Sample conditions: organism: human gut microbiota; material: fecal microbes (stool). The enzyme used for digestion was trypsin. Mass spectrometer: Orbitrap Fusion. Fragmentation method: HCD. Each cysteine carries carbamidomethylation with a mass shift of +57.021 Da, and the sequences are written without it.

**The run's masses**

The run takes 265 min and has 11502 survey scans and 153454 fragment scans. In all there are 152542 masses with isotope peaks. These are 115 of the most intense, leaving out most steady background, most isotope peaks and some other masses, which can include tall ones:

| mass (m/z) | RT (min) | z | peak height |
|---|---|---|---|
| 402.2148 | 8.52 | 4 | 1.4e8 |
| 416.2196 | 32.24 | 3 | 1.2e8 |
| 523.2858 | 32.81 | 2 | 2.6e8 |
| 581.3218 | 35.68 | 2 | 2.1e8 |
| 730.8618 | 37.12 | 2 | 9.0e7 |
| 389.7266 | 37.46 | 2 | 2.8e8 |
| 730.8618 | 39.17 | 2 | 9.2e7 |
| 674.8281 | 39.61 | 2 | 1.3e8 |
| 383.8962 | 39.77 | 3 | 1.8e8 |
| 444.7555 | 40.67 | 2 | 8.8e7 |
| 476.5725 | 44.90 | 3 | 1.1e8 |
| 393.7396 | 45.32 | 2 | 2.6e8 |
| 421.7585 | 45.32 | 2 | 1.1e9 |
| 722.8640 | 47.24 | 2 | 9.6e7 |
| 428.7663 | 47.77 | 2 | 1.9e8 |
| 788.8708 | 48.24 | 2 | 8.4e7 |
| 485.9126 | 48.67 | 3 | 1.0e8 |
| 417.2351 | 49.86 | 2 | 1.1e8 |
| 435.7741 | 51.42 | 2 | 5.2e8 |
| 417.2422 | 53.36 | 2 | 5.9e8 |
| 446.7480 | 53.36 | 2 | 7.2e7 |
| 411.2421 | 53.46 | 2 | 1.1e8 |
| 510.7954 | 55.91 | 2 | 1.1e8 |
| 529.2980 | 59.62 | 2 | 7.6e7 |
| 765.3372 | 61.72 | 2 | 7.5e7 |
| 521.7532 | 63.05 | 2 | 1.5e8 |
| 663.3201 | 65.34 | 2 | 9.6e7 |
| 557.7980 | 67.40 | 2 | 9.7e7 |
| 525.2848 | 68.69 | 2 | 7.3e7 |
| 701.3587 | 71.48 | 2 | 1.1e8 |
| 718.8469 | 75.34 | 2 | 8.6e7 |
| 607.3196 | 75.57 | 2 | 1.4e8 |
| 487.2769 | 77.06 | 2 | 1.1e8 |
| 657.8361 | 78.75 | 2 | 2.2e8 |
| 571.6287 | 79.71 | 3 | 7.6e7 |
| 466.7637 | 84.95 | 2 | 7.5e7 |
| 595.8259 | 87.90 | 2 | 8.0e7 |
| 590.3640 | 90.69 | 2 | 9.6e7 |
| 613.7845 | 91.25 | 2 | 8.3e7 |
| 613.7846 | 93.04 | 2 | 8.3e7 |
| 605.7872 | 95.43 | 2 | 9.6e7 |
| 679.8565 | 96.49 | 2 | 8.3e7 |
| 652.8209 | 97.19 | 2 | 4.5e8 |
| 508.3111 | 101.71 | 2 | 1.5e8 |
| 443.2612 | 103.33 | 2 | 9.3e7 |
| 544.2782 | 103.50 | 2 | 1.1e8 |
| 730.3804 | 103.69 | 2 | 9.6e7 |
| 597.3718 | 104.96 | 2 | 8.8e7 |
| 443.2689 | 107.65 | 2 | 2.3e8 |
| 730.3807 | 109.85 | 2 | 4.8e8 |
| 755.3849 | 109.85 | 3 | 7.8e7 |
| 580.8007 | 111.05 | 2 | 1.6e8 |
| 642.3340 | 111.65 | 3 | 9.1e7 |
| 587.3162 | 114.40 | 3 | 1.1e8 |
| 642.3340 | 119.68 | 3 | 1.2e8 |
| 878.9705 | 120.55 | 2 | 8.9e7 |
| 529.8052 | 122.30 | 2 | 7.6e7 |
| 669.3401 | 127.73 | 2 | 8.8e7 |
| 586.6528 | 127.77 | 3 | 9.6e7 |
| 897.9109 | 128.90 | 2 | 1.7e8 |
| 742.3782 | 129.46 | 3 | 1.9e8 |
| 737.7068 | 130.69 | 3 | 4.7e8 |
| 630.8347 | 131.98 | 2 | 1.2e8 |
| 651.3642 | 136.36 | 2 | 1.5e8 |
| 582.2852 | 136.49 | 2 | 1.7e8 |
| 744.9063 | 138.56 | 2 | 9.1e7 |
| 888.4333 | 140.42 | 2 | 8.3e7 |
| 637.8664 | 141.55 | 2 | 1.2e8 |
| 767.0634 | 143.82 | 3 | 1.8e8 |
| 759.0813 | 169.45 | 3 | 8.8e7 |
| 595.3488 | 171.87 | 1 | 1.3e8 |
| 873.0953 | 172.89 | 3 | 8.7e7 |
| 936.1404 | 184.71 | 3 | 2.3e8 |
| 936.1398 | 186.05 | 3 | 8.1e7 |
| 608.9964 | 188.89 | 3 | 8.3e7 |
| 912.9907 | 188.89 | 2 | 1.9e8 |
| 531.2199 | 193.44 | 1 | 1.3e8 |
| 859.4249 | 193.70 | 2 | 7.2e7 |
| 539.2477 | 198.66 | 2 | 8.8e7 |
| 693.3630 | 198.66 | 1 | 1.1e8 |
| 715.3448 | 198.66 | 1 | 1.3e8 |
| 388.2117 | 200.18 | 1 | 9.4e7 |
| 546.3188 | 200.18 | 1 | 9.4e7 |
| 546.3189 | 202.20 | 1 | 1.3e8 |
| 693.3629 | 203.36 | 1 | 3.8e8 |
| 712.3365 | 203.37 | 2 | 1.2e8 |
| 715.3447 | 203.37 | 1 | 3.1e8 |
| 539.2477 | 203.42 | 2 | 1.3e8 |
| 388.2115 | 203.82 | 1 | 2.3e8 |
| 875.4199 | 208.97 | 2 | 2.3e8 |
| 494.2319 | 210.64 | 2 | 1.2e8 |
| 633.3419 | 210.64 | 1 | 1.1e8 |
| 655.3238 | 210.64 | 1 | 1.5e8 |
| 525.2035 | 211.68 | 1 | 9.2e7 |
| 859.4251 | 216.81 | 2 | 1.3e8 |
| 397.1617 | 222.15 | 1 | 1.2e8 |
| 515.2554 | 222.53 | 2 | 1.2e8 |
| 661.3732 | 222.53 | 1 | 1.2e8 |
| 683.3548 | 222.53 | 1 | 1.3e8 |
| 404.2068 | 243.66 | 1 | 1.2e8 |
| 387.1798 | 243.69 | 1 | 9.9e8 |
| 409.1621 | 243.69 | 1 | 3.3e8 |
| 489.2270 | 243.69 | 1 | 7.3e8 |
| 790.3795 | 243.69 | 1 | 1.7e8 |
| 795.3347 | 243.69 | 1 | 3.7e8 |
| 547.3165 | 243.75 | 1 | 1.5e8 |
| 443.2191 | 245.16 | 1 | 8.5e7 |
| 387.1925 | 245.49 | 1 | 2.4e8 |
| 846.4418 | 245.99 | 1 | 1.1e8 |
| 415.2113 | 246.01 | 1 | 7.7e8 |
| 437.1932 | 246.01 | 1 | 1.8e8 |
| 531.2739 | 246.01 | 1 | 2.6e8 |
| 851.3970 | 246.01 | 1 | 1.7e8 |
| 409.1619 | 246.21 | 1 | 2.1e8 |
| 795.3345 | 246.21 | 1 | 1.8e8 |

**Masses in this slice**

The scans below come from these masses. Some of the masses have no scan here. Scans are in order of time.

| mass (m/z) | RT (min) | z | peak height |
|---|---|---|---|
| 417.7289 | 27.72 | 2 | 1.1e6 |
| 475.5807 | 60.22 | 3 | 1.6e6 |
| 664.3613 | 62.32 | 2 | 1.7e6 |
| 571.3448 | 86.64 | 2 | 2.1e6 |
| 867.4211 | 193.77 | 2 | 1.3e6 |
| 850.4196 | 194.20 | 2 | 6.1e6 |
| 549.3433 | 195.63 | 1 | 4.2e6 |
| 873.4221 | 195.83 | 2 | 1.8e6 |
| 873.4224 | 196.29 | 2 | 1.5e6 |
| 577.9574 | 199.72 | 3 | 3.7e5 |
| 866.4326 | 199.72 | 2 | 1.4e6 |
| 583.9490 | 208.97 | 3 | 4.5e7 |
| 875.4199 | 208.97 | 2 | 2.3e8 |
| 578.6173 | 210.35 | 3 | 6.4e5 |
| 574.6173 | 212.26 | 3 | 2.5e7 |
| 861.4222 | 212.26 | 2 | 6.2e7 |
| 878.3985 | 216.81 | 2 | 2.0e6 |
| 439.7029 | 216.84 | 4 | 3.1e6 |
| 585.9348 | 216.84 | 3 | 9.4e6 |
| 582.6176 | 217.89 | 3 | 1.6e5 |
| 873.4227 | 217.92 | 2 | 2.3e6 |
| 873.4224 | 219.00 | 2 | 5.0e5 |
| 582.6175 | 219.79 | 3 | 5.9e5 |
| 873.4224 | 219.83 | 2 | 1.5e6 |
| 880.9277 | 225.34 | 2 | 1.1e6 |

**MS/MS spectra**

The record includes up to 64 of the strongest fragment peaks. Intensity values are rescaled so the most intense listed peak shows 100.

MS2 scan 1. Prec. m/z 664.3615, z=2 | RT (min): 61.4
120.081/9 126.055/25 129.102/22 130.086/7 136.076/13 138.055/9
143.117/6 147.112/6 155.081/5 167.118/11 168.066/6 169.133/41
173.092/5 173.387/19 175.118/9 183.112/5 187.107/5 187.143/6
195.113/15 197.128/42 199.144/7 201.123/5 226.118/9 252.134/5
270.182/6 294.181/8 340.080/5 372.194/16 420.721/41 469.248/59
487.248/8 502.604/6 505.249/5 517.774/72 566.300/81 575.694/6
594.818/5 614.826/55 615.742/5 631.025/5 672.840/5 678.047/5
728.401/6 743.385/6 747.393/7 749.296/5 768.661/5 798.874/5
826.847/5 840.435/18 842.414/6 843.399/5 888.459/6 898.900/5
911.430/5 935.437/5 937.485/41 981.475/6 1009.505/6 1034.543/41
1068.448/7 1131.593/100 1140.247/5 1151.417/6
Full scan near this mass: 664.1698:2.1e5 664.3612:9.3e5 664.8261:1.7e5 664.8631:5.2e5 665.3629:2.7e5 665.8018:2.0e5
Sequences that fit:
1. VPPPPPPPYGPGR (high)
Peak annotations:
175.12,y(1)
743.39,y(7)
372.19,y(7)++
840.44,y(8)
420.72,y(8)++
937.49,y(9)
469.25,y(9)++
1034.54,y(10)
517.77,y(10)++
1131.59,y(11)
566.30,y(11)++
614.83,y(12)++
197.13,b(2)
294.18,b(3)
169.13,a(2)
155.08,internal-GP
167.12,internal-PP-CO
195.11,internal-PP
136.08,immonium Y

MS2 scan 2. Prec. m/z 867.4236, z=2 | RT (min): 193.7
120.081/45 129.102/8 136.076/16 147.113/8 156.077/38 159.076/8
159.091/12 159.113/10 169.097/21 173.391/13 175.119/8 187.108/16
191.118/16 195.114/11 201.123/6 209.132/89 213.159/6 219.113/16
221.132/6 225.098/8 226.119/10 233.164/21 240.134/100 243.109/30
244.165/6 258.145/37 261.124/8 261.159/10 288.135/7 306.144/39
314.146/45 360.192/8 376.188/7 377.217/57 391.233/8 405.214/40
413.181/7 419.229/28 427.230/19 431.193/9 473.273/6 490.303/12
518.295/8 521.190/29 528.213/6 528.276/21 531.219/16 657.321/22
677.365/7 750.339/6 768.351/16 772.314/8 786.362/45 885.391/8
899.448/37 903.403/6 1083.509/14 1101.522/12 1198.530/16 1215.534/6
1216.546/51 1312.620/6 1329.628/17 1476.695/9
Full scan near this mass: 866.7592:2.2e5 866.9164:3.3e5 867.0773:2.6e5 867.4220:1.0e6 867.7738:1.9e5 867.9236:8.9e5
Sequences that fit:
1. VSAFIDW[Oxidation]IEETIASH (fairly high)
Peak annotations:
156.08,y(1)
243.11,y(2)
314.15,y(3)
427.23,y(4)
528.28,y(5)
657.32,y(6)
786.36,y(7)
899.45,y(8)
1101.52,y(9)
1216.55,y(10)
1329.63,y(11)
1476.70,y(12)
187.11,b(2)
258.15,b(3)
405.21,b(4)
518.30,b(5)
225.10,y(2)-H2O
768.35,y(7)-H2O
1083.51,y(9)-H2O
1198.53,y(10)-H2O
169.10,b(2)-H2O
240.13,b(3)-H2O
159.11,a(2)
377.22,a(4)
490.30,a(5)
159.08,internal-SA
191.12,internal-AF-CO
219.11,internal-AF
233.16,internal-FI-CO
261.16,internal-FI
288.14,internal-SAF-H2O
306.14,internal-SAF
376.19,internal-FID
419.23,internal-SAFI
431.19,internal-IDW[Oxidation]
120.08,immonium F
159.09,immonium W

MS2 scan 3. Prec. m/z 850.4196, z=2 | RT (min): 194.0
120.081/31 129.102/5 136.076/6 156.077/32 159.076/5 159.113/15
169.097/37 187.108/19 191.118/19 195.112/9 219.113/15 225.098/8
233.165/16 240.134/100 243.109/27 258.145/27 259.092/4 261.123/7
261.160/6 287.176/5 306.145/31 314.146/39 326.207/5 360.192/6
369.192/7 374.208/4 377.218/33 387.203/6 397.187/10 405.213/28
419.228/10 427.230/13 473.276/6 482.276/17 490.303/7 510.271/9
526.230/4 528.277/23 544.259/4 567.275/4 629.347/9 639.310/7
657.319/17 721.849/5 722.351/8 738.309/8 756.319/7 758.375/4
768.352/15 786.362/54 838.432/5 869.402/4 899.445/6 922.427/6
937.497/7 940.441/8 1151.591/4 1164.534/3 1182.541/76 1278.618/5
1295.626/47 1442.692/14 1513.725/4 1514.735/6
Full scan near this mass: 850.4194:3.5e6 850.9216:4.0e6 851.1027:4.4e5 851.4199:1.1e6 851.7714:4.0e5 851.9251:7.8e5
Against scan 2, this peptide measures about 34.01 Da lighter. The peaks in common include scan 2's y(1), y(2), y(3), y(4), y(5), y(6), y(7) and y(8). Shifted by that mass: scan 2's y(10) to 1182.54, y(11) to 1295.63, y(12) to 1442.69.
Sequences that fit:
1. VSAFID[Dehydrated]WIEETIASH (fairly high)
Peak annotations:
156.08,y(1)
243.11,y(2)
314.15,y(3)
427.23,y(4)
528.28,y(5)
657.32,y(6)
786.36,y(7)
899.45,y(8)
1182.54,y(10)
1295.63,y(11)
1442.69,y(12)
721.85,y(12)++
1513.73,y(13)
187.11,b(2)
258.15,b(3)
405.21,b(4)
225.10,y(2)-H2O
510.27,y(5)-H2O
639.31,y(6)-H2O
768.35,y(7)-H2O
1164.53,y(10)-H2O
169.10,b(2)-H2O
240.13,b(3)-H2O
387.20,b(4)-H2O
159.11,a(2)
377.22,a(4)
159.08,internal-SA
191.12,internal-AF-CO
219.11,internal-AF
233.17,internal-FI-CO
259.09,internal-EE
261.16,internal-FI
306.15,internal-SAF
397.19,internal-ID[Dehydrated]W
419.23,internal-SAFI
526.23,internal-D[Dehydrated]WIE
544.26,internal-FID[Dehydrated]W
120.08,immonium F
722.35,y(12)++ isotope
1514.74,y(13) isotope

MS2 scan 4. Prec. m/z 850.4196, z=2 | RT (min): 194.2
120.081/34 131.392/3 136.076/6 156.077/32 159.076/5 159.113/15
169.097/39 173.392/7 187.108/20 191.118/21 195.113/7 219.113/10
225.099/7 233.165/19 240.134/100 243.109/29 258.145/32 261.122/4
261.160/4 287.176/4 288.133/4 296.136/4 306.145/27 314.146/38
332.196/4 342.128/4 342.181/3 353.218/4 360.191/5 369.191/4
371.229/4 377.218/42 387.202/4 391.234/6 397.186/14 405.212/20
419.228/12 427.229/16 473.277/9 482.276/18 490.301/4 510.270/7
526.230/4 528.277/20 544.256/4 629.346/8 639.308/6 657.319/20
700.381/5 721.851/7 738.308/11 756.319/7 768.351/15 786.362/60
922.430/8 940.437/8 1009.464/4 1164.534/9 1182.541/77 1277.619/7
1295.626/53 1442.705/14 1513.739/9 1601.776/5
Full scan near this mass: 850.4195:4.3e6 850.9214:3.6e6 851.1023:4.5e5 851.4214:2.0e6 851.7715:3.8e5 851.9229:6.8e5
The same precursor as scan 3 and at about the same time. Shared peaks include that scan's y(5), y(6), y(7), y(10), y(11), y(12), y(12)++ and y(13).
Sequences that fit:
1. VSAFID[Dehydrated]WIEETIASH (fairly high)
Peak annotations:
156.08,y(1)
243.11,y(2)
314.15,y(3)
427.23,y(4)
528.28,y(5)
657.32,y(6)
786.36,y(7)
1182.54,y(10)
1295.63,y(11)
1442.71,y(12)
721.85,y(12)++
1513.74,y(13)
187.11,b(2)
258.15,b(3)
405.21,b(4)
225.10,y(2)-H2O
296.14,y(3)-H2O
510.27,y(5)-H2O
639.31,y(6)-H2O
768.35,y(7)-H2O
1164.53,y(10)-H2O
1277.62,y(11)-H2O
169.10,b(2)-H2O
240.13,b(3)-H2O
387.20,b(4)-H2O
159.11,a(2)
377.22,a(4)
159.08,internal-SA
191.12,internal-AF-CO
219.11,internal-AF
233.17,internal-FI-CO
261.16,internal-FI
288.13,internal-SAF-H2O
306.15,internal-SAF
332.20,internal-AFI
397.19,internal-ID[Dehydrated]W
419.23,internal-SAFI
526.23,internal-D[Dehydrated]WIE
544.26,internal-FID[Dehydrated]W
120.08,immonium F

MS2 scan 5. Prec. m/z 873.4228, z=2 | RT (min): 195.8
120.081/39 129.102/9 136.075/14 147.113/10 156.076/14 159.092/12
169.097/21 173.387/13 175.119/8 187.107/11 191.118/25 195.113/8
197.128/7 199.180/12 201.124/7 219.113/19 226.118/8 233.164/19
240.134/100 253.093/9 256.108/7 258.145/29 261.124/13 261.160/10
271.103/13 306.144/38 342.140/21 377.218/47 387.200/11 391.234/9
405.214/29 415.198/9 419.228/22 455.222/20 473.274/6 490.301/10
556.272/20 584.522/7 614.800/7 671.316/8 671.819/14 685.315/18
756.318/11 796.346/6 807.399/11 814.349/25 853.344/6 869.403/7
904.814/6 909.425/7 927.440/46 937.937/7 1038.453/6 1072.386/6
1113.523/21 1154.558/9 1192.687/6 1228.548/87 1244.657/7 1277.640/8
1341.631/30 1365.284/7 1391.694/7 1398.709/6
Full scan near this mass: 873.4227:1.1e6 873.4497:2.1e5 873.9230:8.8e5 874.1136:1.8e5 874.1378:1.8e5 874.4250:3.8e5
Relative to scan 2, the neutral mass is about 12.00 Da heavier. The peaks in common include that scan's b(2), b(3), b(4) and y(1). Moved by the same mass: scan 2's y(9) to 1113.52, y(10) to 1228.55, y(11) to 1341.63.
Sequences that fit:
1. VSAFIDWIEETIAS[Formyl]H (fairly high)
Peak annotations:
156.08,y(1)
271.10,y(2)
342.14,y(3)
455.22,y(4)
556.27,y(5)
685.32,y(6)
814.35,y(7)
927.44,y(8)
1113.52,y(9)
1228.55,y(10)
1341.63,y(11)
671.32,y(11)++
187.11,b(2)
258.15,b(3)
405.21,b(4)
253.09,y(2)-H2O
796.35,y(7)-H2O
909.43,y(8)-H2O
169.10,b(2)-H2O
240.13,b(3)-H2O
387.20,b(4)-H2O
377.22,a(4)
191.12,internal-AF-CO
219.11,internal-AF
233.16,internal-FI-CO
261.16,internal-FI
306.14,internal-SAF
415.20,internal-IDW
419.23,internal-SAFI
120.08,immonium F
159.09,immonium W

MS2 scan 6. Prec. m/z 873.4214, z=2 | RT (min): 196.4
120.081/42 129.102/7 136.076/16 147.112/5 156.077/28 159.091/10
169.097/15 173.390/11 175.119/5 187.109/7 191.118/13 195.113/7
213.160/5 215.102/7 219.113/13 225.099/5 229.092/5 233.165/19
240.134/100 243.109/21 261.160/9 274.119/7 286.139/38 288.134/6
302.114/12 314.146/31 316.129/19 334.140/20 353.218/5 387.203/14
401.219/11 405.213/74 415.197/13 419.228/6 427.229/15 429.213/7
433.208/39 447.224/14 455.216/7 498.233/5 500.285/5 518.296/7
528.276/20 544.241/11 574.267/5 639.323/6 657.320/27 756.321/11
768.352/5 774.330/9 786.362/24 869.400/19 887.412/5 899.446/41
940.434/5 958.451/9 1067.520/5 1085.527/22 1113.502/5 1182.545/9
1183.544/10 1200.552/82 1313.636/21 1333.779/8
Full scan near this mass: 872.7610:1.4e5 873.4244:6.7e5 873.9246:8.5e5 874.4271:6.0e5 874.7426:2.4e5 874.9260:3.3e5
Sequences that fit:
1. VS[Formyl]AFIDWIEETIASH (low)
2. [Formyl]-VSAFIDWIEETIASH (low)
Peak annotations, assuming the first:
156.08,y(1)
243.11,y(2)
314.15,y(3)
427.23,y(4)
528.28,y(5)
657.32,y(6)
786.36,y(7)
899.45,y(8)
1085.53,y(9)
1200.55,y(10)
1313.64,y(11)
215.10,b(2)
286.14,b(3)
433.21,b(4)
225.10,y(2)-H2O
768.35,y(7)-H2O
1067.52,y(9)-H2O
1182.55,y(10)-H2O
415.20,b(4)-H2O
187.11,a(2)
405.21,a(4)
191.12,internal-AF-CO
219.11,internal-AF
233.17,internal-FI-CO
261.16,internal-FI
274.12,internal-DW-CO
302.11,internal-DW
316.13,internal-S[Formyl]AF-H2O
334.14,internal-S[Formyl]AF
429.21,internal-WIE
447.22,internal-S[Formyl]AFI
544.24,internal-DWIE
120.08,immonium F
159.09,immonium W
1183.54,y(10)-H2O isotope

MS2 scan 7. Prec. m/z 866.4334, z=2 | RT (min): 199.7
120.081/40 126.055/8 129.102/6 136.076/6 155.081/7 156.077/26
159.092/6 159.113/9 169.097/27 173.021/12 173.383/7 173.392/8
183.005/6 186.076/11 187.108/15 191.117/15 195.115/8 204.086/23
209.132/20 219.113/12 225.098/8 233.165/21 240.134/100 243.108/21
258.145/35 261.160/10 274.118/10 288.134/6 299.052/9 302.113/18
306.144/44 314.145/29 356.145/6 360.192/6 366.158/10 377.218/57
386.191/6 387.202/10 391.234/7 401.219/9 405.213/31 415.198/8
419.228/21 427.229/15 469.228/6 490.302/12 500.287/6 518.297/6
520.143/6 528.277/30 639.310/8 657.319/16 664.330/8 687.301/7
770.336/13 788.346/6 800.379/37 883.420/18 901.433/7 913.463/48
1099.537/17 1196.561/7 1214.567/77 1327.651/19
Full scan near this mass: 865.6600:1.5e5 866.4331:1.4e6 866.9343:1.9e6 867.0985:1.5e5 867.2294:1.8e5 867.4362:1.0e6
Against scan 2, this peptide measures about 1.98 Da lighter. Shared peaks include that scan's b(4), b(5), y(1), y(2), y(3), y(4), y(5) and y(6). Shifted by that mass: scan 2's y(9) to 1099.54, y(10) to 1214.57, y(11) to 1327.65.
Sequences that fit:
1. VSAFIDWIE[Methyl]ETIASH (fairly high)
Peak annotations:
156.08,y(1)
243.11,y(2)
314.15,y(3)
427.23,y(4)
528.28,y(5)
657.32,y(6)
800.38,y(7)
913.46,y(8)
1099.54,y(9)
1214.57,y(10)
1327.65,y(11)
664.33,y(11)++
187.11,b(2)
258.15,b(3)
405.21,b(4)
518.30,b(5)
225.10,y(2)-H2O
639.31,y(6)-H2O
1196.56,y(10)-H2O
169.10,b(2)-H2O
240.13,b(3)-H2O
387.20,b(4)-H2O
500.29,b(5)-H2O
159.11,a(2)
377.22,a(4)
490.30,a(5)
191.12,internal-AF-CO
219.11,internal-AF
233.17,internal-FI-CO
261.16,internal-FI
274.12,internal-DW-CO
288.13,internal-SAF-H2O
302.11,internal-DW
306.14,internal-SAF
386.19,internal-IE[Methyl]E
415.20,internal-IDW
419.23,internal-SAFI
120.08,immonium F
159.09,immonium W

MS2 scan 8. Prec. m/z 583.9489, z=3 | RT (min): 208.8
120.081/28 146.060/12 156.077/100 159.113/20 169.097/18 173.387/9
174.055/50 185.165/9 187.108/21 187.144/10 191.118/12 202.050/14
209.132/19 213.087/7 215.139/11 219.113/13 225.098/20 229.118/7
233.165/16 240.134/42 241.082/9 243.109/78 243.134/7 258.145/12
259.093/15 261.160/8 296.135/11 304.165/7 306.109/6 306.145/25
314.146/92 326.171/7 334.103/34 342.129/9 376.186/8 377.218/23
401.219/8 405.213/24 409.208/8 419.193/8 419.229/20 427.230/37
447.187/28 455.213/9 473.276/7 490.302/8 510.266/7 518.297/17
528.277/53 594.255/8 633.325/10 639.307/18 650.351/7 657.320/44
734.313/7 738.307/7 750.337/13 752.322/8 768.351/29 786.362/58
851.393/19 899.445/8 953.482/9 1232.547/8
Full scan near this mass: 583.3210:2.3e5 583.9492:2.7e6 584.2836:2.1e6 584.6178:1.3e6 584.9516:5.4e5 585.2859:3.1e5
Compared with scan 5, the neutral mass is about 3.99 Da heavier. Shared peaks include that scan's b(2), b(3), b(4) and y(1). Moved by the same mass: scan 5's y(10) to 1232.55.
Sequences that fit:
1. VSAFIDW[Dioxidation]IEETIASH (fairly high)
Peak annotations:
156.08,y(1)
243.11,y(2)
314.15,y(3)
427.23,y(4)
528.28,y(5)
657.32,y(6)
786.36,y(7)
899.45,y(8)
1232.55,y(10)
187.11,b(2)
258.15,b(3)
405.21,b(4)
518.30,b(5)
633.33,b(6)
851.39,b(7)
225.10,y(2)-H2O
296.14,y(3)-H2O
510.27,y(5)-H2O
639.31,y(6)-H2O
768.35,y(7)-H2O
169.10,b(2)-H2O
240.13,b(3)-H2O
159.11,a(2)
377.22,a(4)
490.30,a(5)
187.14,internal-TI-CO
191.12,internal-AF-CO
215.14,internal-TI
219.11,internal-AF
229.12,internal-ID
233.17,internal-FI-CO
241.08,internal-EE-H2O
243.13,internal-IE
259.09,internal-EE
261.16,internal-FI
306.11,internal-DW[Dioxidation]-CO
306.15,internal-SAF
334.10,internal-DW[Dioxidation]
376.19,internal-FID
419.23,internal-SAFI
447.19,internal-IDW[Dioxidation]
594.26,internal-FIDW[Dioxidation]
120.08,immonium F

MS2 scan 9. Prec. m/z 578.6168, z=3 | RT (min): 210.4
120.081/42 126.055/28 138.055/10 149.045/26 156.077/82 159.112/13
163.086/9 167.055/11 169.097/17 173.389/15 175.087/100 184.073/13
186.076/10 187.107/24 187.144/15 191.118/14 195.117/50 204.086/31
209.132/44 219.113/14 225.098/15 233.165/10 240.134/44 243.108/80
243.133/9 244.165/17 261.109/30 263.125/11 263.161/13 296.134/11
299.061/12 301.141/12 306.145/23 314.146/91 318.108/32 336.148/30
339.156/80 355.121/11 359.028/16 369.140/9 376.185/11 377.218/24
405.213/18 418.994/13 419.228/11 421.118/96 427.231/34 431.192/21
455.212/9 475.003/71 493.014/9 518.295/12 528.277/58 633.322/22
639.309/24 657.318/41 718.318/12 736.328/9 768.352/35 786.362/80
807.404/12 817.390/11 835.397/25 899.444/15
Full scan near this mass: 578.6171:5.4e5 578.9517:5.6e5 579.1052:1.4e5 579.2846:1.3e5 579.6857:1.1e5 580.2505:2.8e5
Same neutral mass as scan 2, at another charge, but 17 min later. Recurring here: scan 2's y(1), y(2), y(3), y(4), y(5), y(6), y(7) and y(8).
Sequences that fit:
1. VSAFIDW[Oxidation]IEETIASH (fairly high)
Peak annotations:
156.08,y(1)
243.11,y(2)
314.15,y(3)
427.23,y(4)
528.28,y(5)
657.32,y(6)
786.36,y(7)
899.44,y(8)
187.11,b(2)
405.21,b(4)
518.30,b(5)
633.32,b(6)
835.40,b(7)
225.10,y(2)-H2O
296.13,y(3)-H2O
639.31,y(6)-H2O
768.35,y(7)-H2O
169.10,b(2)-H2O
240.13,b(3)-H2O
817.39,b(7)-H2O
159.11,a(2)
377.22,a(4)
807.40,a(7)
191.12,internal-AF-CO
219.11,internal-AF
243.13,internal-IE
306.15,internal-SAF
318.11,internal-DW[Oxidation]
376.19,internal-FID
419.23,internal-SAFI
431.19,internal-IDW[Oxidation]
120.08,immonium F

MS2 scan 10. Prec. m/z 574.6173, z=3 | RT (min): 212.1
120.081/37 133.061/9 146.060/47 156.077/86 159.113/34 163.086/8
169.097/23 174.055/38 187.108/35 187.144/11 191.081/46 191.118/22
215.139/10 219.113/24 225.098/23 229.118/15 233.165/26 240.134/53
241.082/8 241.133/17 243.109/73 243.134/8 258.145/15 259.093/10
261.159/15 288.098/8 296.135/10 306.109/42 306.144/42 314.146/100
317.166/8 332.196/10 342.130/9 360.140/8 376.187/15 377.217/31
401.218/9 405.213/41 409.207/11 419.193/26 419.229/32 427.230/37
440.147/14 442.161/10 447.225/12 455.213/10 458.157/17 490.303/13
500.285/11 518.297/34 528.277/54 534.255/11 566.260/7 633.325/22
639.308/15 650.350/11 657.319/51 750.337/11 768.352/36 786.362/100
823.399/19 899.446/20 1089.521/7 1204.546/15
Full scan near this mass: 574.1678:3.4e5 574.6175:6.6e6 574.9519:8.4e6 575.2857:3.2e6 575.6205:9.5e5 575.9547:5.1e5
Compared with scan 7, the neutral mass is about 10.02 Da lighter. Recurring here: that scan's b(4), b(5), y(1), y(2), y(3), y(4), y(5) and y(6). Shifted by that mass: scan 7's y(9) to 1089.52, y(10) to 1204.55.
Sequences that fit:
1. VSAFIDW[Trp->Kynurenin]IEETIASH (fairly high)
Peak annotations:
156.08,y(1)
243.11,y(2)
314.15,y(3)
427.23,y(4)
528.28,y(5)
657.32,y(6)
786.36,y(7)
899.45,y(8)
1089.52,y(9)
1204.55,y(10)
187.11,b(2)
258.15,b(3)
405.21,b(4)
518.30,b(5)
633.33,b(6)
823.40,b(7)
225.10,y(2)-H2O
296.14,y(3)-H2O
639.31,y(6)-H2O
768.35,y(7)-H2O
169.10,b(2)-H2O
240.13,b(3)-H2O
500.29,b(5)-H2O
159.11,a(2)
377.22,a(4)
490.30,a(5)
187.14,internal-TI-CO
191.12,internal-AF-CO
215.14,internal-TI
219.11,internal-AF
229.12,internal-ID
233.17,internal-FI-CO
241.08,internal-EE-H2O
243.13,internal-IE
259.09,internal-EE
261.16,internal-FI
306.11,internal-DW[Trp->Kynurenin]
306.14,internal-SAF
332.20,internal-AFI
342.13,internal-EET-H2O
360.14,internal-EET
376.19,internal-FID
419.19,internal-IDW[Trp->Kynurenin]
419.23,internal-SAFI
447.23,internal-AFID
566.26,internal-FIDW[Trp->Kynurenin]
120.08,immonium F

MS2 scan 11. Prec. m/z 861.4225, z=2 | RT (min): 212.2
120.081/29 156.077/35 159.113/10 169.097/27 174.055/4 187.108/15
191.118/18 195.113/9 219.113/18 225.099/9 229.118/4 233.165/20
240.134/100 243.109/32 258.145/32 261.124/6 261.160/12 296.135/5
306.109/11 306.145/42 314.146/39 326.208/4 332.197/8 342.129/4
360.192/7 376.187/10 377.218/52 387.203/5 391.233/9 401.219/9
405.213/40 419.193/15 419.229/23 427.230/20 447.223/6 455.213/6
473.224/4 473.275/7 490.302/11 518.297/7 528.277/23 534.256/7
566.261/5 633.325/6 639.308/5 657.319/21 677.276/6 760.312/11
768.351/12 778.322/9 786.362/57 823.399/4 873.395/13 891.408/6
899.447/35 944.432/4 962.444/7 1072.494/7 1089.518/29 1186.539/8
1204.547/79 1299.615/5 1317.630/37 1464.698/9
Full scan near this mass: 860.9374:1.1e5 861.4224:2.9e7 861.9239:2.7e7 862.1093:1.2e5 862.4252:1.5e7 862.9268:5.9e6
Same neutral mass as scan 10, in a different charge state and at about the same time. Shared peaks include that scan's y(3), y(4), y(5), y(6), y(7), y(8), y(9) and y(10).
Sequences that fit:
1. VSAFIDW[Trp->Kynurenin]IEETIASH (fairly high)
Peak annotations:
156.08,y(1)
243.11,y(2)
314.15,y(3)
427.23,y(4)
528.28,y(5)
657.32,y(6)
786.36,y(7)
899.45,y(8)
1089.52,y(9)
1204.55,y(10)
1317.63,y(11)
1464.70,y(12)
187.11,b(2)
258.15,b(3)
405.21,b(4)
518.30,b(5)
633.33,b(6)
823.40,b(7)
225.10,y(2)-H2O
296.14,y(3)-H2O
639.31,y(6)-H2O
768.35,y(7)-H2O
1186.54,y(10)-H2O
1299.62,y(11)-H2O
169.10,b(2)-H2O
240.13,b(3)-H2O
387.20,b(4)-H2O
159.11,a(2)
377.22,a(4)
490.30,a(5)
191.12,internal-AF-CO
219.11,internal-AF
229.12,internal-ID
233.17,internal-FI-CO
261.16,internal-FI
306.11,internal-DW[Trp->Kynurenin]
306.15,internal-SAF
332.20,internal-AFI
376.19,internal-FID
419.19,internal-IDW[Trp->Kynurenin]
419.23,internal-SAFI
447.22,internal-AFID
473.22,internal-IEET
566.26,internal-FIDW[Trp->Kynurenin]
120.08,immonium F

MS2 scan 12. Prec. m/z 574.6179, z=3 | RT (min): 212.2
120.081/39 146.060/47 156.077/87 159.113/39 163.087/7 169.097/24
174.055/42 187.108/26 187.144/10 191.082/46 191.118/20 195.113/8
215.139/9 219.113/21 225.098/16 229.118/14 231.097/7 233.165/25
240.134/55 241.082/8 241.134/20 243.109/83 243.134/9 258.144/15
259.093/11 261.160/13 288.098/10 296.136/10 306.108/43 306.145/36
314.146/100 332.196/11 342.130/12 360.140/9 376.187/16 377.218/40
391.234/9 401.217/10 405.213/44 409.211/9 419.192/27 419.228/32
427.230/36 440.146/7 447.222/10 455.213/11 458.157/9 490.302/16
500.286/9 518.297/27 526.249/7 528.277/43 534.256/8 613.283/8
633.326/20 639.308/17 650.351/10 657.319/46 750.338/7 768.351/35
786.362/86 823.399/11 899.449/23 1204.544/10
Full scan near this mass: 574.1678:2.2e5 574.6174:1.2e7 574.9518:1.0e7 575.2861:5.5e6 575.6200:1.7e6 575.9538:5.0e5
The same neutral mass as scan 11, in a different charge state and at about the same time. The peaks in common include that scan's y(2), y(3), y(4), y(5), y(6), y(7), y(8) and y(10).
Sequences that fit:
1. VSAFIDW[Trp->Kynurenin]IEETIASH (fairly high)
Peak annotations:
156.08,y(1)
243.11,y(2)
314.15,y(3)
427.23,y(4)
528.28,y(5)
657.32,y(6)
786.36,y(7)
899.45,y(8)
1204.54,y(10)
187.11,b(2)
258.14,b(3)
405.21,b(4)
518.30,b(5)
633.33,b(6)
823.40,b(7)
225.10,y(2)-H2O
296.14,y(3)-H2O
639.31,y(6)-H2O
768.35,y(7)-H2O
169.10,b(2)-H2O
240.13,b(3)-H2O
500.29,b(5)-H2O
159.11,a(2)
377.22,a(4)
490.30,a(5)
187.14,internal-TI-CO
191.12,internal-AF-CO
215.14,internal-TI
219.11,internal-AF
229.12,internal-ID
231.10,internal-ET
233.17,internal-FI-CO
241.08,internal-EE-H2O
243.13,internal-IE
259.09,internal-EE
261.16,internal-FI
306.11,internal-DW[Trp->Kynurenin]
306.15,internal-SAF
332.20,internal-AFI
342.13,internal-EET-H2O
360.14,internal-EET
376.19,internal-FID
419.19,internal-IDW[Trp->Kynurenin]
419.23,internal-SAFI
447.22,internal-AFID
120.08,immonium F

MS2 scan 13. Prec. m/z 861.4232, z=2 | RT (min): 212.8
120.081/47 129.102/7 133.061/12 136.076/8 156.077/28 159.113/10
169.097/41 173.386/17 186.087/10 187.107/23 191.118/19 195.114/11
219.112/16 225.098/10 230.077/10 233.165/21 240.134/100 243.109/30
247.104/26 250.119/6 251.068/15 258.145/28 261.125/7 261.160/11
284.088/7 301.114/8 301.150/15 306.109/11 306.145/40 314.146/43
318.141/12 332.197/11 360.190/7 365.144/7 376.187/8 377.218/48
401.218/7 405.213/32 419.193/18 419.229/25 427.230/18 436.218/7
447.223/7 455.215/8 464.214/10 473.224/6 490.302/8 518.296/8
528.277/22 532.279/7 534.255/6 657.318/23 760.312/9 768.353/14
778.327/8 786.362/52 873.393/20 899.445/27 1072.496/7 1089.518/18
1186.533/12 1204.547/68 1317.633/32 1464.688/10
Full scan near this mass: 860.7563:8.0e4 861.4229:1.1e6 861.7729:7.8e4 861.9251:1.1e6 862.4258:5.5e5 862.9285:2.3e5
Same neutral mass as scan 12, in a different charge state. Recurring here: scan 12's y(2), y(3), y(4), y(5), y(6), y(7), y(8) and y(10).
Sequences that fit:
1. VSAFIDW[Trp->Kynurenin]IEETIASH (fairly high)
Peak annotations:
156.08,y(1)
243.11,y(2)
314.15,y(3)
427.23,y(4)
528.28,y(5)
657.32,y(6)
786.36,y(7)
899.45,y(8)
1089.52,y(9)
1204.55,y(10)
1317.63,y(11)
1464.69,y(12)
187.11,b(2)
258.15,b(3)
405.21,b(4)
518.30,b(5)
225.10,y(2)-H2O
768.35,y(7)-H2O
1186.53,y(10)-H2O
169.10,b(2)-H2O
240.13,b(3)-H2O
159.11,a(2)
377.22,a(4)
490.30,a(5)
191.12,internal-AF-CO
219.11,internal-AF
233.17,internal-FI-CO
261.16,internal-FI
306.11,internal-DW[Trp->Kynurenin]
306.15,internal-SAF
332.20,internal-AFI
376.19,internal-FID
419.19,internal-IDW[Trp->Kynurenin]
419.23,internal-SAFI
447.22,internal-AFID
473.22,internal-IEET
532.28,internal-IDW[Trp->Kynurenin]I
120.08,immonium F

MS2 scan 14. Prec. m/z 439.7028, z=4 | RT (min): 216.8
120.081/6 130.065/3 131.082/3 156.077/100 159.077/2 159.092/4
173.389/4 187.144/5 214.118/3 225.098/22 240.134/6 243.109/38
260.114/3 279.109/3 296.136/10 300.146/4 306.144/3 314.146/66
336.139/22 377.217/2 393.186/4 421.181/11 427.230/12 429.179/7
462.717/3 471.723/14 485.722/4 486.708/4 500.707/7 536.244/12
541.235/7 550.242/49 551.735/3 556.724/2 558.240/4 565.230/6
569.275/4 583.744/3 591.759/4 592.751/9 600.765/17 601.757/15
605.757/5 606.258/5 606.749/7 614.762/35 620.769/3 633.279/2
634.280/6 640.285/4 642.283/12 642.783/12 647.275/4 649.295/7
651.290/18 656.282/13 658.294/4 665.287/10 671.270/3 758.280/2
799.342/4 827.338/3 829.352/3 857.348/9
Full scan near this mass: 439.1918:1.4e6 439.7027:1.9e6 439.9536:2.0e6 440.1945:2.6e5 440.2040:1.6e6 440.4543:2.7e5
Sequences that fit:
1. VSAFIDWIEETIASH plus a calcium ion in place of two protons (+37.947 Da), site not determined (low)
Peak annotations:
156.08,y(1)
243.11,y(2)
314.15,y(3)
427.23,y(4)
214.12,y(4)++
671.27,b(6)
857.35,b(7)
225.10,y(2)-H2O
296.14,y(3)-H2O
240.13,b(3)-H2O
829.35,a(7)
131.08,internal-SA-CO
159.08,internal-SA
306.14,internal-SAF
120.08,immonium F
159.09,immonium W

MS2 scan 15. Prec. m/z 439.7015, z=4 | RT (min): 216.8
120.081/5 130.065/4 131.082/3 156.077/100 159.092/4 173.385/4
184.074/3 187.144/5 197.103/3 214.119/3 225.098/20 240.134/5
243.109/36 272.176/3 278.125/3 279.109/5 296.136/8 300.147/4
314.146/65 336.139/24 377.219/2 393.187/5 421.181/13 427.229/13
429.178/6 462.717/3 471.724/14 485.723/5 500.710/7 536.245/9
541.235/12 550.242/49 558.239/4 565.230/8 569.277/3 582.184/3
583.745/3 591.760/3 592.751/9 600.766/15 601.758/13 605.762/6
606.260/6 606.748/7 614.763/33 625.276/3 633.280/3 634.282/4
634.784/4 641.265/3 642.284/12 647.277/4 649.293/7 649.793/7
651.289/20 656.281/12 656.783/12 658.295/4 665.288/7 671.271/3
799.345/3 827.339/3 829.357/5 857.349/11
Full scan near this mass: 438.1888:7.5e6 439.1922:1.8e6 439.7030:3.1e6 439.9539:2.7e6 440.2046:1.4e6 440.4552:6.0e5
Sequences that fit:
1. VSAFIDWIEETIASH with a calcium ion in place of two protons (+37.947 Da) (unlocalised) (low)
Peak annotations:
156.08,y(1)
243.11,y(2)
314.15,y(3)
427.23,y(4)
214.12,y(4)++
671.27,b(6)
857.35,b(7)
225.10,y(2)-H2O
296.14,y(3)-H2O
240.13,b(3)-H2O
829.36,a(7)
582.18,internal-D[Cation:Ca]WIE
120.08,immonium F
159.09,immonium W

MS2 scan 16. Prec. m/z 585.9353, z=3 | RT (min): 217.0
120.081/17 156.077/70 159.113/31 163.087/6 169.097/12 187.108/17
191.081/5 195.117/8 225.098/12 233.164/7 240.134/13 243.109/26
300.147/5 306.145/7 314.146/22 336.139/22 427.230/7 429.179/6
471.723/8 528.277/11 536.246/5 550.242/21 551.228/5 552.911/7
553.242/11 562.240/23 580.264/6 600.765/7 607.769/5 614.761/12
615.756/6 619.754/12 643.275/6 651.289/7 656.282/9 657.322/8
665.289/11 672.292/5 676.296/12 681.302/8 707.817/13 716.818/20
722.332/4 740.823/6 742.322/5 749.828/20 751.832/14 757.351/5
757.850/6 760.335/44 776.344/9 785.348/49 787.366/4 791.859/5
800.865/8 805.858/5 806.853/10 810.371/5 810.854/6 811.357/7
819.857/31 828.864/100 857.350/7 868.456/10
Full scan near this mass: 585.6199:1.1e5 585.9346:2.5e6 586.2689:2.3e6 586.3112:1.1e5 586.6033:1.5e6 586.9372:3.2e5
Against scan 8, this peptide measures about 5.96 Da heavier. The peaks in common include that scan's b(2), y(1), y(2), y(3), y(4), y(5) and y(6). Shifted by that mass: scan 8's b(7) to 857.35.
Sequences that fit:
1. VSAFIDWIEETIASH plus a calcium ion in place of two protons (+37.947 Da), site not determined (fairly high)
Peak annotations:
156.08,y(1)
243.11,y(2)
314.15,y(3)
427.23,y(4)
528.28,y(5)
657.32,y(6)
619.75,y(10)++
676.30,y(11)++
749.83,y(12)++
785.35,y(13)++
828.86,y(14)++
552.91,y(14)+++
187.11,b(2)
857.35,b(7)
225.10,y(2)-H2O
740.82,y(12)-H2O++
776.34,y(13)-H2O++
819.86,y(14)-H2O++
169.10,b(2)-H2O
240.13,b(3)-H2O
159.11,a(2)
580.26,p-NH3+++
306.15,internal-SAF
120.08,immonium F
553.24,y(14)+++ isotope

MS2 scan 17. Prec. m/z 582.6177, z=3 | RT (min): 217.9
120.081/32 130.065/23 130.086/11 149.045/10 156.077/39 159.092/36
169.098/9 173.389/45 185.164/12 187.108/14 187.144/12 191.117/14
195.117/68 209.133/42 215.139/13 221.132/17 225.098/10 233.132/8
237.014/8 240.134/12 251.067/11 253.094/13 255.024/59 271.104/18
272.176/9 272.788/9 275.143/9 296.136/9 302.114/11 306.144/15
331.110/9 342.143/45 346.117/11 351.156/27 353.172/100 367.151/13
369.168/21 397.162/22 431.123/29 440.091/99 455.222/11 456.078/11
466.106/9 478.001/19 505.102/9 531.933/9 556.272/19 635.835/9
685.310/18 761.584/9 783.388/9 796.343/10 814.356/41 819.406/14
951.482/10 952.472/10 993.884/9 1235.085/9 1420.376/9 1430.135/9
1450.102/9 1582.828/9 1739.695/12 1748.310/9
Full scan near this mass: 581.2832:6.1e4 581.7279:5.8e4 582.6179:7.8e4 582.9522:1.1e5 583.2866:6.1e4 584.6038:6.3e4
Same neutral mass as scan 5, in a different charge state, but 22 min later. The peaks in common include scan 5's b(2), y(1), y(2), y(3), y(4), y(5), y(6) and y(7).
Sequences that fit:
1. VSAFIDWIEETIAS[Formyl]H (fairly high)
Peak annotations:
156.08,y(1)
271.10,y(2)
342.14,y(3)
455.22,y(4)
556.27,y(5)
685.31,y(6)
814.36,y(7)
187.11,b(2)
819.41,b(7)
253.09,y(2)-H2O
796.34,y(7)-H2O
169.10,b(2)-H2O
240.13,b(3)-H2O
306.14,internal-SAF
120.08,immonium F
159.09,immonium W

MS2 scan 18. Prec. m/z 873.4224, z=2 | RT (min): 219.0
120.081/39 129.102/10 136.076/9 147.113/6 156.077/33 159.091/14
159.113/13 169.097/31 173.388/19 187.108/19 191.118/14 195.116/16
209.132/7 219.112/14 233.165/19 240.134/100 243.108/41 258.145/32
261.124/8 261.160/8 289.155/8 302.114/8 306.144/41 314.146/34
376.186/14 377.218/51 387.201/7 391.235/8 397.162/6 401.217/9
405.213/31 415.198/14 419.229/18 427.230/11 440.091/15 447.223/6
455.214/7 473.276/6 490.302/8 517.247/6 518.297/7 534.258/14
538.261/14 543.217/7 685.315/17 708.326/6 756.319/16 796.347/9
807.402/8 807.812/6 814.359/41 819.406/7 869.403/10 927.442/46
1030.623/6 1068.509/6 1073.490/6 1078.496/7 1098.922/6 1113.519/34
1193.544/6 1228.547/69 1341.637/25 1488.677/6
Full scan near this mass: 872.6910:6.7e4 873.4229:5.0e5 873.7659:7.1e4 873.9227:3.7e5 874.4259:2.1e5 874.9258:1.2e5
Same precursor as scan 5, but 23 min later. A modification may sit on another residue here, which would move the fragments between the two sites. Shared peaks include scan 5's b(4), y(1), y(6), y(7), y(8), y(9), y(10) and y(11).
Sequences that fit:
1. VSAFIDWIEET[Formyl]IASH (fairly high)
Peak annotations:
156.08,y(1)
243.11,y(2)
314.15,y(3)
427.23,y(4)
685.32,y(6)
814.36,y(7)
927.44,y(8)
1113.52,y(9)
1228.55,y(10)
1341.64,y(11)
187.11,b(2)
258.15,b(3)
405.21,b(4)
518.30,b(5)
819.41,b(7)
538.26,y(5)-H2O
796.35,y(7)-H2O
455.21,y(8)-H2O++
169.10,b(2)-H2O
240.13,b(3)-H2O
387.20,b(4)-H2O
159.11,a(2)
377.22,a(4)
490.30,a(5)
191.12,internal-AF-CO
219.11,internal-AF
233.17,internal-FI-CO
261.16,internal-FI
302.11,internal-DW
306.14,internal-SAF
376.19,internal-FID
415.20,internal-IDW
419.23,internal-SAFI
447.22,internal-AFID
120.08,immonium F
159.09,immonium W

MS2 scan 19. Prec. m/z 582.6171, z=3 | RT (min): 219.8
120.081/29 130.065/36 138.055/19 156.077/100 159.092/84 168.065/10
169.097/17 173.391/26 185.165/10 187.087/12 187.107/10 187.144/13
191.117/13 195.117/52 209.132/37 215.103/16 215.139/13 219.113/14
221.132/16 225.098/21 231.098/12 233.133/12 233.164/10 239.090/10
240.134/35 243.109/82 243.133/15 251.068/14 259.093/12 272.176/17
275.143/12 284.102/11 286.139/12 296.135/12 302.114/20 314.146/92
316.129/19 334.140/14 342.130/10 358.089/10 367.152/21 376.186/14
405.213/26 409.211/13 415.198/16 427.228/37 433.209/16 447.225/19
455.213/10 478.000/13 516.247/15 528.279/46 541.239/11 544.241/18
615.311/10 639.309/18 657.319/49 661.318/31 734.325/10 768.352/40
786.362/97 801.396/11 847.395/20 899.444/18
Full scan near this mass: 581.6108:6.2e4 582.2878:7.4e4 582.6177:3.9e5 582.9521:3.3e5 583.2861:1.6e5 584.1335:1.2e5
The same neutral mass as scan 18, at another charge. A modification may sit on another residue here, which would move the fragments between the two sites. The peaks in common include scan 18's y(1), y(2), y(3) and y(4).
Sequences that fit:
1. VS[Formyl]AFIDWIEETIASH (medium)
2. [Formyl]-VSAFIDWIEETIASH (very low)
Peak annotations, assuming the first:
156.08,y(1)
243.11,y(2)
314.15,y(3)
427.23,y(4)
528.28,y(5)
657.32,y(6)
786.36,y(7)
899.44,y(8)
215.10,b(2)
286.14,b(3)
433.21,b(4)
661.32,b(6)
847.40,b(7)
225.10,y(2)-H2O
296.14,y(3)-H2O
639.31,y(6)-H2O
768.35,y(7)-H2O
415.20,b(4)-H2O
187.11,a(2)
405.21,a(4)
187.14,internal-TI-CO
191.12,internal-AF-CO
215.14,internal-TI
219.11,internal-AF
231.10,internal-ET
243.13,internal-IE
259.09,internal-EE
302.11,internal-DW
316.13,internal-S[Formyl]AF-H2O
334.14,internal-S[Formyl]AF
376.19,internal-FID
447.23,internal-S[Formyl]AFI
544.24,internal-DWIE
120.08,immonium F
159.09,immonium W

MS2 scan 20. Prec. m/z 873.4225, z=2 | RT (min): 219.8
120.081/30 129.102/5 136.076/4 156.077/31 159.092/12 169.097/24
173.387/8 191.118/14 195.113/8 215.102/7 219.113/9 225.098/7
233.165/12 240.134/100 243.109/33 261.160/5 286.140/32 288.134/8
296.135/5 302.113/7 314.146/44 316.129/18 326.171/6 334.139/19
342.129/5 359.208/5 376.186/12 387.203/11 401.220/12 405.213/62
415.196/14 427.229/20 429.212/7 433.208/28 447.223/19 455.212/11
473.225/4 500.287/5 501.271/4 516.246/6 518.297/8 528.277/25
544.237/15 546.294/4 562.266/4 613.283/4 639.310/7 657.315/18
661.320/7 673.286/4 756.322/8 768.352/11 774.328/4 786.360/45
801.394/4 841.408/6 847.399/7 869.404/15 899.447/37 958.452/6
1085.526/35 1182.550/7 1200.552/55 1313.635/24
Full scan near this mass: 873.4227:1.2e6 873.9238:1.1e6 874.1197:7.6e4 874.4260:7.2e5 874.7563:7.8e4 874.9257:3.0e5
Same precursor as scan 18. A modification may sit on another residue here, which would move the fragments between the two sites. Recurring here: scan 18's y(1), y(2), y(3) and y(4).
Sequences that fit:
1. VS[Formyl]AFIDWIEETIASH (medium)
2. [Formyl]-VSAFIDWIEETIASH (very low)
Peak annotations, assuming the first:
156.08,y(1)
243.11,y(2)
314.15,y(3)
427.23,y(4)
528.28,y(5)
657.32,y(6)
786.36,y(7)
899.45,y(8)
1085.53,y(9)
1200.55,y(10)
1313.64,y(11)
215.10,b(2)
286.14,b(3)
433.21,b(4)
546.29,b(5)
661.32,b(6)
847.40,b(7)
225.10,y(2)-H2O
296.14,y(3)-H2O
639.31,y(6)-H2O
768.35,y(7)-H2O
1182.55,y(10)-H2O
415.20,b(4)-H2O
405.21,a(4)
518.30,a(5)
191.12,internal-AF-CO
219.11,internal-AF
233.17,internal-FI-CO
261.16,internal-FI
302.11,internal-DW
316.13,internal-S[Formyl]AF-H2O
334.14,internal-S[Formyl]AF
376.19,internal-FID
429.21,internal-WIE
447.22,internal-S[Formyl]AFI
473.23,internal-IEET
544.24,internal-DWIE
562.27,internal-FIDW
120.08,immonium F
159.09,immonium W

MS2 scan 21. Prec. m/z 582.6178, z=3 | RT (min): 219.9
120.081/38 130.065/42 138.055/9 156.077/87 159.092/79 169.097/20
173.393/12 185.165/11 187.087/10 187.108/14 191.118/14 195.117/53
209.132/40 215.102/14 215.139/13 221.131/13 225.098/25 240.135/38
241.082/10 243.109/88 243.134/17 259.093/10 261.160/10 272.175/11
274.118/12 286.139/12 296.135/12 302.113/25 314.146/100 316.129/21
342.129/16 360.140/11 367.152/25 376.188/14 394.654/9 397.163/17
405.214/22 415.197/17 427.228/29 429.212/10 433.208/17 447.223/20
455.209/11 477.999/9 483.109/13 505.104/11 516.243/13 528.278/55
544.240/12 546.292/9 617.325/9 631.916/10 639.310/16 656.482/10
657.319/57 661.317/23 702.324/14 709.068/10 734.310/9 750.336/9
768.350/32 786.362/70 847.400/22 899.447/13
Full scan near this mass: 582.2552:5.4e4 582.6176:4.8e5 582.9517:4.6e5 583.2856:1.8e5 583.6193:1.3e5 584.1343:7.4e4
Same neutral mass as scan 18, in a different charge state. A modification may sit on another residue here, which would move the fragments between the two sites. Shared peaks include that scan's y(1), y(2), y(3) and y(4).
Sequences that fit:
1. VS[Formyl]AFIDWIEETIASH (medium)
2. [Formyl]-VSAFIDWIEETIASH (very low)
Peak annotations, assuming the first:
156.08,y(1)
243.11,y(2)
314.15,y(3)
427.23,y(4)
528.28,y(5)
657.32,y(6)
786.36,y(7)
899.45,y(8)
215.10,b(2)
286.14,b(3)
433.21,b(4)
546.29,b(5)
661.32,b(6)
847.40,b(7)
225.10,y(2)-H2O
296.14,y(3)-H2O
639.31,y(6)-H2O
768.35,y(7)-H2O
415.20,b(4)-H2O
187.11,a(2)
405.21,a(4)
215.14,internal-TI
241.08,internal-EE-H2O
243.13,internal-IE
259.09,internal-EE
261.16,internal-FI
274.12,internal-DW-CO
302.11,internal-DW
342.13,internal-EET-H2O
360.14,internal-EET
376.19,internal-FID
429.21,internal-WIE
447.22,internal-S[Formyl]AFI
544.24,internal-DWIE
120.08,immonium F
159.09,immonium W

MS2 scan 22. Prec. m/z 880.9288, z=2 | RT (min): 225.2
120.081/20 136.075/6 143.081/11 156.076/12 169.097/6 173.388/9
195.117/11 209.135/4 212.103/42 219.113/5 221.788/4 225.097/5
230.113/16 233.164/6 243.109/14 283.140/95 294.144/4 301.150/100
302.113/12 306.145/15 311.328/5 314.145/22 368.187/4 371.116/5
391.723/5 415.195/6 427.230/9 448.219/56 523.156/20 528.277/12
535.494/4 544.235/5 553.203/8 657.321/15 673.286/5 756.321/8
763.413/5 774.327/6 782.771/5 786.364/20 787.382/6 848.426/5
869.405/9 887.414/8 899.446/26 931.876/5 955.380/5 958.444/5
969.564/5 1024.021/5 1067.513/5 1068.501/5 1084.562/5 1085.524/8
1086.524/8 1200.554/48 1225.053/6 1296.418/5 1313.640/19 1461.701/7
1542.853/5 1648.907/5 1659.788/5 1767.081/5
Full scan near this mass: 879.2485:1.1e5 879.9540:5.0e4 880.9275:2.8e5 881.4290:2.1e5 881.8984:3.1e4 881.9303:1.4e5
Against scan 16, this peptide measures about 5.06 Da heavier. The peaks in common include scan 16's y(1), y(2), y(3), y(4), y(5) and y(6).
Sequences that fit:
1. [Carbamyl]-VSAFIDWIEETIASH (fairly high)
Peak annotations:
156.08,y(1)
243.11,y(2)
314.15,y(3)
427.23,y(4)
528.28,y(5)
657.32,y(6)
786.36,y(7)
899.45,y(8)
1085.52,y(9)
1200.55,y(10)
1313.64,y(11)
143.08,b(1)
230.11,b(2)
301.15,b(3)
448.22,b(4)
225.10,y(2)-H2O
1067.51,y(9)-H2O
212.10,b(2)-H2O
283.14,b(3)-H2O
1086.52,b(9)-H2O
219.11,internal-AF
302.11,internal-DW
306.15,internal-SAF
415.20,internal-IDW
120.08,immonium F

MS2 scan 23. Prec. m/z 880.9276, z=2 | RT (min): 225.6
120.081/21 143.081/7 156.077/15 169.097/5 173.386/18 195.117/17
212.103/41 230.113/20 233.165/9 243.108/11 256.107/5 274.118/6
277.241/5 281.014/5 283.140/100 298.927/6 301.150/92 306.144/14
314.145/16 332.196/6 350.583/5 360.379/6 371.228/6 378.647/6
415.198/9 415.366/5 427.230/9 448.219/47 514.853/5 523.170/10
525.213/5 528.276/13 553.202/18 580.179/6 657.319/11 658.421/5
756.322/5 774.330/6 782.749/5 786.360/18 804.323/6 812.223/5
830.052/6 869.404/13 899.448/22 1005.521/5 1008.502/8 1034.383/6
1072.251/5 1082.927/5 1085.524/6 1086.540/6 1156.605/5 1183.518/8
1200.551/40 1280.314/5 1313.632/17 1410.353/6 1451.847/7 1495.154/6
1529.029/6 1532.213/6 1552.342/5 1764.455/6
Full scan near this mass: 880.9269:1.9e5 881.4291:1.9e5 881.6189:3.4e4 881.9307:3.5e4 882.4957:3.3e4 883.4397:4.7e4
The same precursor as scan 22 and at about the same time. The peaks in common include that scan's y(4), y(5), y(6), y(7), y(8), y(9), y(10) and y(11).
Sequences that fit:
1. [Carbamyl]-VSAFIDWIEETIASH (fairly high)
Peak annotations:
156.08,y(1)
243.11,y(2)
314.15,y(3)
427.23,y(4)
528.28,y(5)
657.32,y(6)
786.36,y(7)
899.45,y(8)
1085.52,y(9)
1200.55,y(10)
1313.63,y(11)
143.08,b(1)
230.11,b(2)
301.15,b(3)
448.22,b(4)
212.10,b(2)-H2O
283.14,b(3)-H2O
306.14,internal-SAF
332.20,internal-AFI
415.20,internal-IDW
120.08,immonium F

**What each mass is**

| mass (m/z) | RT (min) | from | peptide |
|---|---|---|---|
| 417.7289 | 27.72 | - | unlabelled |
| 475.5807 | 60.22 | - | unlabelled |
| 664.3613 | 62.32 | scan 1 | VPPPPPPPYGPGR |
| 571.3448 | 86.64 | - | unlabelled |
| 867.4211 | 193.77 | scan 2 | VSAFIDW[Oxidation]IEETIASH |
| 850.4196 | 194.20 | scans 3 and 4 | VSAFID[Dehydrated]WIEETIASH |
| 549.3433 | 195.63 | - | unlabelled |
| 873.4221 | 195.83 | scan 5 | VSAFIDWIEETIAS[Formyl]H |
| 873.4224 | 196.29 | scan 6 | VS[Formyl]AFIDWIEETIASH (site uncertain) |
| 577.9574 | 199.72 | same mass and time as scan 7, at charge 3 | VSAFIDWIE[Methyl]ETIASH |
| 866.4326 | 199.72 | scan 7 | VSAFIDWIE[Methyl]ETIASH |
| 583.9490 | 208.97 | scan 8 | VSAFIDW[Dioxidation]IEETIASH |
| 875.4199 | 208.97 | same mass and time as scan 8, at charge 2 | VSAFIDW[Dioxidation]IEETIASH |
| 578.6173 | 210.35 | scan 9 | VSAFIDW[Oxidation]IEETIASH |
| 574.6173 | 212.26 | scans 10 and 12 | VSAFIDW[Trp->Kynurenin]IEETIASH |
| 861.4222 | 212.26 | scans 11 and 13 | VSAFIDW[Trp->Kynurenin]IEETIASH |
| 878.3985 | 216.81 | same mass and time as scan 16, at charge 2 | VSAFIDWIEETIASH + a calcium ion in place of two protons (+37.947 Da) (site open) |
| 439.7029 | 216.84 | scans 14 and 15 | VSAFIDWIEETIASH and a calcium ion in place of two protons (+37.947 Da), position not fixed by the fragments (only a guess) |
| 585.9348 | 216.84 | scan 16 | VSAFIDWIEETIASH with a calcium ion in place of two protons (+37.947 Da) (unlocalised) |
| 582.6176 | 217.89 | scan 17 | VSAFIDWIEETIAS[Formyl]H |
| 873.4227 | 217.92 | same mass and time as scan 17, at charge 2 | VSAFIDWIEETIAS[Formyl]H |
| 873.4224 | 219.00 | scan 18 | VSAFIDWIEET[Formyl]IASH |
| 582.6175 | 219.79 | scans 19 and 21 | VS[Formyl]AFIDWIEETIASH (uncertain) |
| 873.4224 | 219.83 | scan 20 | VS[Formyl]AFIDWIEETIASH (site uncertain) |
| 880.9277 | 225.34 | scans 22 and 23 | [Carbamyl]-VSAFIDWIEETIASH |